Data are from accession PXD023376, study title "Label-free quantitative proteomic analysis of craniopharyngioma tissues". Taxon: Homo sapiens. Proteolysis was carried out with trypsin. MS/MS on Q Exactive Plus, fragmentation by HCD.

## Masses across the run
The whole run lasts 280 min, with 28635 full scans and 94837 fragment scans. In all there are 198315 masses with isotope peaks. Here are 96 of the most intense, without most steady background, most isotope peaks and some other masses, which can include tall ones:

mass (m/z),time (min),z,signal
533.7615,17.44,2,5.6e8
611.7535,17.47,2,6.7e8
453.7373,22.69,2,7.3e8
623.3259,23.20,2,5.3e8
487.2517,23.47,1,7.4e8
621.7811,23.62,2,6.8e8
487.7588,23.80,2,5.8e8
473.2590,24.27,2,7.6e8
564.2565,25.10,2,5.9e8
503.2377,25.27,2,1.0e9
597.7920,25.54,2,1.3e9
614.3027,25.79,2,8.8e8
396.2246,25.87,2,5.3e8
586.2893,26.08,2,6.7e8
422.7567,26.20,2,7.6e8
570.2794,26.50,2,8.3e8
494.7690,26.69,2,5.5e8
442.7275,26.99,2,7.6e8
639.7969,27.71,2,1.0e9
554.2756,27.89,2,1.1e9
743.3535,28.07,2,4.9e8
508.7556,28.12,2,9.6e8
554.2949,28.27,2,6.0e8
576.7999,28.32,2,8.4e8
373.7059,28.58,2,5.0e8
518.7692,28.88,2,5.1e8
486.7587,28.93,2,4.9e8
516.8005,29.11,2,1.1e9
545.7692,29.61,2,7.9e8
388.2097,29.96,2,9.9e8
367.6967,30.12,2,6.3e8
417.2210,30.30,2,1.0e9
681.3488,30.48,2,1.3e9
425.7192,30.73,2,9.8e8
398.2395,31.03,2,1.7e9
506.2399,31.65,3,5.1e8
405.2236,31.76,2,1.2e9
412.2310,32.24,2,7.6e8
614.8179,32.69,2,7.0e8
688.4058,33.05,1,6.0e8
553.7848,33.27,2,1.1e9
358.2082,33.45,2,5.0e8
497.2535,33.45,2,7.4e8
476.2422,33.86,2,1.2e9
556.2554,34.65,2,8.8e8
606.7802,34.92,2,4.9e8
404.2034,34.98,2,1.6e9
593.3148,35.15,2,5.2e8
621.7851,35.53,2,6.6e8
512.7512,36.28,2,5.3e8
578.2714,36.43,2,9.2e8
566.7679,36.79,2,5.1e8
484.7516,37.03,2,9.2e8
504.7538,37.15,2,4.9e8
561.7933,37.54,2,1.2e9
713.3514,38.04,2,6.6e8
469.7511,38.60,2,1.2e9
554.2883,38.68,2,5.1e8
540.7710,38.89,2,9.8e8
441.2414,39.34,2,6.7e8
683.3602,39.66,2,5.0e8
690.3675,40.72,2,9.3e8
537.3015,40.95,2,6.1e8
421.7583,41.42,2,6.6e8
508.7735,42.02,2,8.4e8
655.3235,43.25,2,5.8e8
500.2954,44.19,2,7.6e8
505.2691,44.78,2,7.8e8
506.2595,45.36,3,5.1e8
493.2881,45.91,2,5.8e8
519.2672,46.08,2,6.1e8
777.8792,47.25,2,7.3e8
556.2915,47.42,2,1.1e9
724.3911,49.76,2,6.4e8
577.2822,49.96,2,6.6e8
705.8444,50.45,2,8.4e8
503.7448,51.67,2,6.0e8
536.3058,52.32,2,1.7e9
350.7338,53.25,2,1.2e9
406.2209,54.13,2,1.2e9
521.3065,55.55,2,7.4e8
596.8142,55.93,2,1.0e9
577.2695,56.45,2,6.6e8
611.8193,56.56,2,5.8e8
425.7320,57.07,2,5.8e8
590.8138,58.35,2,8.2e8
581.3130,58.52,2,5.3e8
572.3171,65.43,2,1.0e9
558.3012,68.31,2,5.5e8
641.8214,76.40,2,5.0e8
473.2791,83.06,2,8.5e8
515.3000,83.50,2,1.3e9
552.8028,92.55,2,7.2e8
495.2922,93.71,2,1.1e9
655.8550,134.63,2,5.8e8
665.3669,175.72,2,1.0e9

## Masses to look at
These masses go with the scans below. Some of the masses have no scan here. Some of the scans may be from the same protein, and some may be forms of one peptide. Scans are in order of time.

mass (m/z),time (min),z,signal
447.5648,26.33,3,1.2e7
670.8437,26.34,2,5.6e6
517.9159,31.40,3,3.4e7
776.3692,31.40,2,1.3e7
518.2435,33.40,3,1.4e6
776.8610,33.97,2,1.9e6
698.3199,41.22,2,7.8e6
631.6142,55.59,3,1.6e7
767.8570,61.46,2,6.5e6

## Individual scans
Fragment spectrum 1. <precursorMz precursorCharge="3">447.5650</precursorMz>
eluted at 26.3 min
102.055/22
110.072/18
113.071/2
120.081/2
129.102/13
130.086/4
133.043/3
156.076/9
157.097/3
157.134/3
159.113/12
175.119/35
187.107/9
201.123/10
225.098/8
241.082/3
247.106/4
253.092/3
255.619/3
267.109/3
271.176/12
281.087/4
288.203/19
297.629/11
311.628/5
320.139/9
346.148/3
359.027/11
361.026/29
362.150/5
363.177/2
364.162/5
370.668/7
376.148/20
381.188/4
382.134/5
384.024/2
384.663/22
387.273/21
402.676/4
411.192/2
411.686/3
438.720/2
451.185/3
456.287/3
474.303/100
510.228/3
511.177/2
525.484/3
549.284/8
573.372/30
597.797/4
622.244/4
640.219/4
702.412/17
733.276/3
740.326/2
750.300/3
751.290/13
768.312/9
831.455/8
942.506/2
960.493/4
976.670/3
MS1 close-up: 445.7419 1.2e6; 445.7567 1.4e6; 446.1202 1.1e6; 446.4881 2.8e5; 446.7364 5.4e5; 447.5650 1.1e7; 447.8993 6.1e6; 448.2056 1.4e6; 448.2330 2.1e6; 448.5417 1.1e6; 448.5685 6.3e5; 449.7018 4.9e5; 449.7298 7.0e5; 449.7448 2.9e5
Top hit: KN(deam)HEEEVSVLR
Posterior probability: 98%
Close rivals: none
Source protein: Keratin, type I cuticular Ha6 (KRT36, O76013) (or a close relative)
Peak identities:
m/z 102.055: immonium E
m/z 110.072: immonium H
m/z 159.113: int VS-CO
m/z 175.119: y1
m/z 187.107: int VS
m/z 225.098: int N(deam)H-CO
m/z 247.106: b4-NH3^2
m/z 253.092: int N(deam)H
m/z 255.619: b4^2
m/z 267.109: int HE
m/z 271.176: y2-NH3
m/z 288.203: y2
m/z 311.628: b5-NH3^2
m/z 320.139: b5^2
m/z 363.177: b3-H2O
m/z 364.162: b3-NH3
m/z 376.148: b6-NH3^2
m/z 381.188: b3
m/z 382.134: int N(deam)HE
m/z 384.663: b6^2
m/z 387.273: y3
m/z 456.287: y4-H2O
m/z 474.303: y4
m/z 510.228: b4
m/z 511.177: int N(deam)HEE
m/z 549.284: y9^2
m/z 573.372: y5
m/z 597.797: y10-H2O^2
m/z 622.244: b5-NH3
m/z 702.412: y6
m/z 750.300: b6-H2O
m/z 751.290: b6-NH3
m/z 768.312: b6
m/z 831.455: y7
m/z 960.493: y8

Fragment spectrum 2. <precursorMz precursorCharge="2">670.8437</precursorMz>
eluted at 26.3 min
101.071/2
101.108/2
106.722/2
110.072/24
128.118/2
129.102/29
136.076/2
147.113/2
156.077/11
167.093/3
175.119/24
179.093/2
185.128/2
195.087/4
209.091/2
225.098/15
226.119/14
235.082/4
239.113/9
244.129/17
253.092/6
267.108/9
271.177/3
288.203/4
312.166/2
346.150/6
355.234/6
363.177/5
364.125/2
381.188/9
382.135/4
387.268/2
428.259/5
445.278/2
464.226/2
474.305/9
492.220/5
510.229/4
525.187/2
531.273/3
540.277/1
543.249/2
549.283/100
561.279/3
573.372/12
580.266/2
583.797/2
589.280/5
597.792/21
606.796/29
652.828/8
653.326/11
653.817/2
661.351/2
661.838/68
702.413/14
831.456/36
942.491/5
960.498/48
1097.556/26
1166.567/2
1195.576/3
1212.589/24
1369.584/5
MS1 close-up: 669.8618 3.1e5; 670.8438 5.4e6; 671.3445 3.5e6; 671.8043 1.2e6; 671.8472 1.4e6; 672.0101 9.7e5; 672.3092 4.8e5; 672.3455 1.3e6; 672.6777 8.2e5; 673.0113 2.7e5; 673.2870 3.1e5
Same neutral mass as scan 1, at another charge and at about the same time. Shared peaks include that scan's y2, y3, y4, y5, y6, y7, y8 and y9^2.
Top hit: KN(deam)HEEEVSVLR
Posterior probability: 99%
Close rivals: none
Source protein: Keratin, type I cuticular Ha6 (KRT36, O76013) (or a close relative)
Peak identities:
m/z 101.108: a1
m/z 110.072: immonium H
m/z 175.119: y1
m/z 225.098: int N(deam)H-CO
m/z 226.119: b2-H2O
m/z 239.113: int HE-CO
m/z 244.129: b2
m/z 253.092: int N(deam)H
m/z 267.108: int HE
m/z 271.177: y2-NH3
m/z 288.203: y2
m/z 363.177: b3-H2O
m/z 364.125: int N(deam)HE-H2O
m/z 381.188: b3
m/z 382.135: int N(deam)HE
m/z 387.268: y3
m/z 474.305: y4
m/z 492.220: b4-H2O
m/z 510.229: b4
m/z 540.277: y9-H2O^2
m/z 549.283: y9^2
m/z 573.372: y5
m/z 597.792: y10-H2O^2
m/z 606.796: y10^2
m/z 661.838: p-H2O^2
m/z 702.413: y6
m/z 831.456: y7
m/z 942.491: y8-H2O
m/z 960.498: y8
m/z 1097.556: y9
m/z 1166.567: b10
m/z 1212.589: y10

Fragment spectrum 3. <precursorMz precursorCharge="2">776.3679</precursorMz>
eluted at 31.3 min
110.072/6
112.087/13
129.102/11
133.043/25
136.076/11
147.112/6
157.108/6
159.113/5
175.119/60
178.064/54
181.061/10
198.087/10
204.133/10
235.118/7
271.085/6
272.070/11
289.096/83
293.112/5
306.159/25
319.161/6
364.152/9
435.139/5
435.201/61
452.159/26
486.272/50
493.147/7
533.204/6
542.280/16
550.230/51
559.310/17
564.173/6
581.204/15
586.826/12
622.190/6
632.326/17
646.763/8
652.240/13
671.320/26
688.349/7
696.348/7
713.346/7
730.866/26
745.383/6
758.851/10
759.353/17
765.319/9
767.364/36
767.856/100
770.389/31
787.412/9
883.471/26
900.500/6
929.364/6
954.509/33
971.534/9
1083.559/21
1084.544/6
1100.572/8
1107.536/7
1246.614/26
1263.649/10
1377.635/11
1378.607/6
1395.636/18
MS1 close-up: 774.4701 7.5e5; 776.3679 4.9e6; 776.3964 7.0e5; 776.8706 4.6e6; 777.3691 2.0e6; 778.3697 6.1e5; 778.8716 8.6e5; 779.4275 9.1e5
Top hit: C(cam)QYEALVENNRR
Posterior probability: 99%
Close rivals: none
Source protein: Keratin, type I cuticular Ha6 (KRT36, O76013) (or a close relative)
Peak identities:
m/z 112.087: immonium R-NH3
m/z 133.043: a1
m/z 136.076: immonium Y
m/z 157.108: y1-H2O
m/z 175.119: y1
m/z 271.085: b2-H2O
m/z 272.070: b2-NH3
m/z 289.096: b2
m/z 293.112: int YE
m/z 364.152: int YEA
m/z 435.139: b3-NH3
m/z 452.159: b3
m/z 486.272: y8^2
m/z 542.280: y4-NH3
m/z 559.310: y4
m/z 564.173: b4-NH3
m/z 581.204: b4
m/z 632.326: y10^2
m/z 652.240: b5
m/z 671.320: y5-NH3
m/z 688.349: y5
m/z 696.348: y11^2
m/z 765.319: b6
m/z 767.364: p-H2O^2
m/z 767.856: p-NH3^2
m/z 770.389: y6-NH3
m/z 787.412: y6
m/z 883.471: y7-NH3
m/z 900.500: y7
m/z 954.509: y8-NH3
m/z 971.534: y8
m/z 1083.559: y9-NH3
m/z 1100.572: y9
m/z 1246.614: y10-NH3
m/z 1263.649: y10
m/z 1377.635: b11

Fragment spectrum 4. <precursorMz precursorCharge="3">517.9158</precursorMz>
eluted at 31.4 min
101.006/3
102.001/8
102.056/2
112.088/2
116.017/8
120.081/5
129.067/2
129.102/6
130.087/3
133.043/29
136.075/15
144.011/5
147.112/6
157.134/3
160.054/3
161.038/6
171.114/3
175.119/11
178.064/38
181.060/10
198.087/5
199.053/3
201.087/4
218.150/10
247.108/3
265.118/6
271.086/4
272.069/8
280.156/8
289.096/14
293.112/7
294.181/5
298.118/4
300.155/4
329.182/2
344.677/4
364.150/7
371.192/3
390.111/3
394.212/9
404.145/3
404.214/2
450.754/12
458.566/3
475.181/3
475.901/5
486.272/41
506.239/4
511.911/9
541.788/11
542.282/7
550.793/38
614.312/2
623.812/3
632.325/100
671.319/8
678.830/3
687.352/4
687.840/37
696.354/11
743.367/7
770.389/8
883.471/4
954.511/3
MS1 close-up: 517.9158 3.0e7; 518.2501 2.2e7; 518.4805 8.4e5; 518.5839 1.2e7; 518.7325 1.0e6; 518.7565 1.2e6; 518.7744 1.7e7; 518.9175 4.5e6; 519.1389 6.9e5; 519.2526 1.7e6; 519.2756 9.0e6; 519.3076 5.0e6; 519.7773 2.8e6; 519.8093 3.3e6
The same neutral mass as scan 3, at another charge and at about the same time. Shared peaks include that scan's b2, y1, y8^2, y10^2 and y11^2.
Top hit: C(cam)QYEALVENNRR
Posterior probability: 99%
Close rivals: none
Source protein: Keratin, type I cuticular Ha6 (KRT36, O76013) (or a close relative)
Peak identities:
m/z 102.056: immonium E
m/z 112.088: immonium R-NH3
m/z 133.043: a1
m/z 136.075: immonium Y
m/z 175.119: y1
m/z 201.087: int EA
m/z 265.118: int YE-CO
m/z 271.086: b2-H2O
m/z 272.069: b2-NH3
m/z 280.156: y4^2
m/z 289.096: b2
m/z 293.112: int YE
m/z 344.677: y5^2
m/z 364.150: int YEA
m/z 394.212: y6^2
m/z 450.754: y7^2
m/z 486.272: y8^2
m/z 511.911: p-H2O^3
m/z 541.788: y9-H2O^2
m/z 542.282: y4-NH3
m/z 550.793: y9^2
m/z 623.812: y10-NH3^2
m/z 632.325: y10^2
m/z 671.319: y5-NH3
m/z 687.352: y11-H2O^2
m/z 687.840: y11-NH3^2
m/z 696.354: y11^2
m/z 770.389: y6-NH3
m/z 883.471: y7-NH3
m/z 954.511: y8-NH3

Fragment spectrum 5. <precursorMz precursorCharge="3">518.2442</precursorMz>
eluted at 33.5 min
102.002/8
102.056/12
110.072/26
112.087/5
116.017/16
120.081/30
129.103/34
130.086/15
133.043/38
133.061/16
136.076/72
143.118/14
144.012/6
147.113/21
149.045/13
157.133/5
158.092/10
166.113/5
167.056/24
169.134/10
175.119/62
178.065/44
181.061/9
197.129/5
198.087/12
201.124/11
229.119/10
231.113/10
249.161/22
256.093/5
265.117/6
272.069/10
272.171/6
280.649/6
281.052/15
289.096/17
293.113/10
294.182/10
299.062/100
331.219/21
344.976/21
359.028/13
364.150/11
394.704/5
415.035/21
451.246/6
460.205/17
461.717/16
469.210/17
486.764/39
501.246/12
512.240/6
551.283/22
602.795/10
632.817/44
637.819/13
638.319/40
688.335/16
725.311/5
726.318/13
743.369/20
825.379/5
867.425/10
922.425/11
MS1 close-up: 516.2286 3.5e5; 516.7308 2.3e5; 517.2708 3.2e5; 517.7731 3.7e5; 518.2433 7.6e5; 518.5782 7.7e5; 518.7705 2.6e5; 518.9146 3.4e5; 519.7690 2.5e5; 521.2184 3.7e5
Compared with scan 4, this peptide measures about 0.99 Da heavier. Recurring here: scan 4's b2 and y1. Moved by the same mass, divided by the ion's charge: that scan's y4^2 to 280.649, y6^2 to 394.704, y7^2 to 451.246, y8^2 to 486.764, y9^2 to 551.283.
Top hit: C(cam)QYEALVENN(deam)RR
Posterior probability: 95%
Close rivals: none
Source protein: Keratin, type I cuticular Ha6 (KRT36, O76013) (or a close relative)
Peak identities:
m/z 102.056: immonium E
m/z 112.087: immonium R-NH3
m/z 133.043: a1
m/z 136.076: immonium Y
m/z 158.092: y1-NH3
m/z 166.113: y2^2
m/z 175.119: y1
m/z 272.069: b2-NH3
m/z 280.649: y4^2
m/z 289.096: b2
m/z 331.219: y2
m/z 364.150: int YEA
m/z 394.704: y6^2
m/z 451.246: y7^2
m/z 486.764: y8^2
m/z 512.240: p-H2O^3
m/z 551.283: y9^2
m/z 632.817: y10^2
m/z 688.335: y11-NH3^2

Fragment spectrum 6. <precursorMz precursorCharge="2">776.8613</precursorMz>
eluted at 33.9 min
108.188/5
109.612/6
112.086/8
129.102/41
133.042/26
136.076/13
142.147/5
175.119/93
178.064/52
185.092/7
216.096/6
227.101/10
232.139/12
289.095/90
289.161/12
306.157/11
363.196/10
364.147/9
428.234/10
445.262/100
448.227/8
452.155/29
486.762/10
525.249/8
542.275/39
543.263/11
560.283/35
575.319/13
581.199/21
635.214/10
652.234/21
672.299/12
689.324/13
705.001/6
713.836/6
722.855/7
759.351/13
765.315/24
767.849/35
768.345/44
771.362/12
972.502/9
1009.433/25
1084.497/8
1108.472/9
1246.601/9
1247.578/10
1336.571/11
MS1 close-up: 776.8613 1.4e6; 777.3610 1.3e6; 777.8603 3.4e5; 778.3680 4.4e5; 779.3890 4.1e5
The same neutral mass as scan 5, at another charge and at about the same time. A modification may sit on another residue here, which would move the fragments between the two sites. Recurring here: that scan's b2, y1 and y8^2.
Top hit: C(cam)QYEALVEN(deam)NRR
Posterior probability: 99%
Close rivals: none
Source protein: Keratin, type I cuticular Ha6 (KRT36, O76013) (or a close relative)
Peak identities:
m/z 112.086: immonium R-NH3
m/z 133.042: a1
m/z 136.076: immonium Y
m/z 175.119: y1
m/z 289.095: b2
m/z 364.147: int YEA
m/z 428.234: y3-NH3
m/z 445.262: y3
m/z 452.155: b3
m/z 486.762: y8^2
m/z 542.275: y9-H2O^2
m/z 543.263: y4-NH3
m/z 560.283: y4
m/z 581.199: b4
m/z 635.214: b5-NH3
m/z 652.234: b5
m/z 672.299: y5-NH3
m/z 689.324: y5
m/z 765.315: b6
m/z 767.849: p-H2O^2
m/z 768.345: p-NH3^2
m/z 771.362: y6-NH3
m/z 972.502: y8
m/z 1108.472: b9
m/z 1246.601: y10-H2O
m/z 1247.578: y10-NH3

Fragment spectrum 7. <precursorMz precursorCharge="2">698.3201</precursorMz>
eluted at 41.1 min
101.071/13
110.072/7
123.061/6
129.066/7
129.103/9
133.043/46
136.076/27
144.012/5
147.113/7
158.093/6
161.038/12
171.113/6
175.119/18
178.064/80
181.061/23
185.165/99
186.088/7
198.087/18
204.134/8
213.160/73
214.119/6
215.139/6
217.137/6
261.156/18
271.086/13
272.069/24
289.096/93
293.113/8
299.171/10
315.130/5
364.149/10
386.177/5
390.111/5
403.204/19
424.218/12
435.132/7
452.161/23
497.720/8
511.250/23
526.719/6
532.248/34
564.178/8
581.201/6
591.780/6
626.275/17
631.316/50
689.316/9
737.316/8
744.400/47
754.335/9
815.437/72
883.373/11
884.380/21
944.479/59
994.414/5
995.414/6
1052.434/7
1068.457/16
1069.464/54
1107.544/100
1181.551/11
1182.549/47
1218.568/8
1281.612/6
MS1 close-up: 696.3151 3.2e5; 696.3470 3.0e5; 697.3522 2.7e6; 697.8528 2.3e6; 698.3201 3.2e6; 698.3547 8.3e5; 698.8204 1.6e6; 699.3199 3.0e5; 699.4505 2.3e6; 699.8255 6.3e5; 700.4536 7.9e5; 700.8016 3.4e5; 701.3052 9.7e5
Against scan 3, this peptide measures about 156.10 Da lighter. Recurring here: that scan's b2, b3, b4 and y1. Moved by the same mass: scan 3's y4 to 403.204 (y3 here), y5 to 532.248 (y4 here), y6 to 631.316 (y5 here), y7 to 744.400 (y6 here), y8 to 815.437 (y7 here).
Top hit: C(cam)QYEALVENNR
Posterior probability: 99%
Close rivals: none
Source protein: Keratin, type I cuticular Ha6 (KRT36, O76013) (or a close relative)
Peak identities:
m/z 101.071: immonium Q
m/z 133.043: a1
m/z 136.076: immonium Y
m/z 158.093: y1-NH3
m/z 175.119: y1
m/z 271.086: b2-H2O
m/z 272.069: b2-NH3
m/z 289.096: b2
m/z 293.113: int YE
m/z 364.149: int YEA
m/z 386.177: y3-NH3
m/z 403.204: y3
m/z 435.132: b3-NH3
m/z 452.161: b3
m/z 532.248: y4
m/z 564.178: b4-NH3
m/z 581.201: b4
m/z 631.316: y5
m/z 689.316: p-H2O^2
m/z 744.400: y6
m/z 815.437: y7
m/z 944.479: y8
m/z 1107.544: y9
m/z 1218.568: y10-NH3
Likely co-fragmented peptide: IVLGQEQDSYGGK [z=2] - y1 147.113, y2 204.134, b2 213.160, y3 261.156, y4 424.218, y5 511.250, y6 626.275, y7 754.335, y10 1068.457, y11 1181.551

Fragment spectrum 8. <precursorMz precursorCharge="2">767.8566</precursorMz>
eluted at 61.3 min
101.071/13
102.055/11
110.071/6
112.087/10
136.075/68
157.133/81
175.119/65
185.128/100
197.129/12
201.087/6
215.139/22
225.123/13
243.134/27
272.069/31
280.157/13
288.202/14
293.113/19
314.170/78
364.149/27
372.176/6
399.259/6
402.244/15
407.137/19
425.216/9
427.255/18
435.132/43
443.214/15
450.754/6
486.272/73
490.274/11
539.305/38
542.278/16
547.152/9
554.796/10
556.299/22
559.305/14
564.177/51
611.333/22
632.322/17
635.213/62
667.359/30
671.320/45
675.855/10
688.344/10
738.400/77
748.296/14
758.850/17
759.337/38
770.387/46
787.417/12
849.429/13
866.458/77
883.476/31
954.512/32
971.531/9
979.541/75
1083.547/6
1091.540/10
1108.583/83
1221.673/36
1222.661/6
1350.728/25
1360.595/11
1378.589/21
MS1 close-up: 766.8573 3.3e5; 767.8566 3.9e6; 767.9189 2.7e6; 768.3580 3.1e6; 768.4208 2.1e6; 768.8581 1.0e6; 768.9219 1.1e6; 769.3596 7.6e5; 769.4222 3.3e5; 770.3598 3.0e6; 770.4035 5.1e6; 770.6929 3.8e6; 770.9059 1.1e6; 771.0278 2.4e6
Against scan 3, the neutral mass is about 17.02 Da lighter. Shared peaks include scan 3's y1, y4, y5, y6, y8, y8^2 and y10^2. Shifted by that mass: that scan's b2 to 272.069, b3 to 435.132, b4 to 564.177, b5 to 635.213, b6 to 748.296.
Top hit: C(cam)Q(-nh3)YEALVENNRR
Posterior probability: 90%
Close rivals: none
Source protein: Keratin, type I cuticular Ha6 (KRT36, O76013) (or a close relative)
Peak identities:
m/z 102.055: immonium E
m/z 112.087: immonium R-NH3
m/z 136.075: immonium Y
m/z 157.133: int AL-CO
m/z 175.119: y1
m/z 185.128: int AL
m/z 201.087: int EA
m/z 272.069: b2
m/z 293.113: int YE
m/z 314.170: int EAL
m/z 364.149: int YEA
m/z 407.137: a3
m/z 427.255: y3-H2O
m/z 435.132: b3
m/z 450.754: y7^2
m/z 486.272: y8^2
m/z 542.278: y4-NH3
m/z 547.152: b4-NH3
m/z 559.305: y4
m/z 564.177: b4
m/z 632.322: y10^2
m/z 635.213: b5
m/z 671.320: y5-NH3
m/z 688.344: y5
m/z 748.296: b6
m/z 758.850: p-H2O^2
m/z 759.337: p-NH3^2
m/z 770.387: y6-NH3
m/z 787.417: y6
m/z 883.476: y7-NH3
m/z 954.512: y8-NH3
m/z 971.531: y8
m/z 1083.547: y9-NH3
m/z 1360.595: b11

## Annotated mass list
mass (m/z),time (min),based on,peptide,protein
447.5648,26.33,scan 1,KN(deam)HEEEVSVLR,KRT36 (or a close relative)
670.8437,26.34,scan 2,KN(deam)HEEEVSVLR,KRT36 (or a close relative)
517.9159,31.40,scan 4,C(cam)QYEALVENNRR,KRT36 (or a close relative)
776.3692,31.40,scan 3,C(cam)QYEALVENNRR,KRT36 (or a close relative)
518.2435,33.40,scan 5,C(cam)QYEALVENN(deam)RR,KRT36 (or a close relative)
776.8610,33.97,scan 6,C(cam)QYEALVEN(deam)NRR,KRT36 (or a close relative)
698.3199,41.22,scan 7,C(cam)QYEALVENNR,KRT36 (or a close relative)
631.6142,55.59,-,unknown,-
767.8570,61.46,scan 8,C(cam)Q(-nh3)YEALVENNRR,KRT36 (or a close relative)

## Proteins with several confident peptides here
- Scans 1, 2, 3, 4, 5, 6, 7 and 8: 3 peptides of Keratin, type I cuticular Ha6 (KRT36, O76013). These scans cover residues 229-239 and 267-278 of its 467 residues.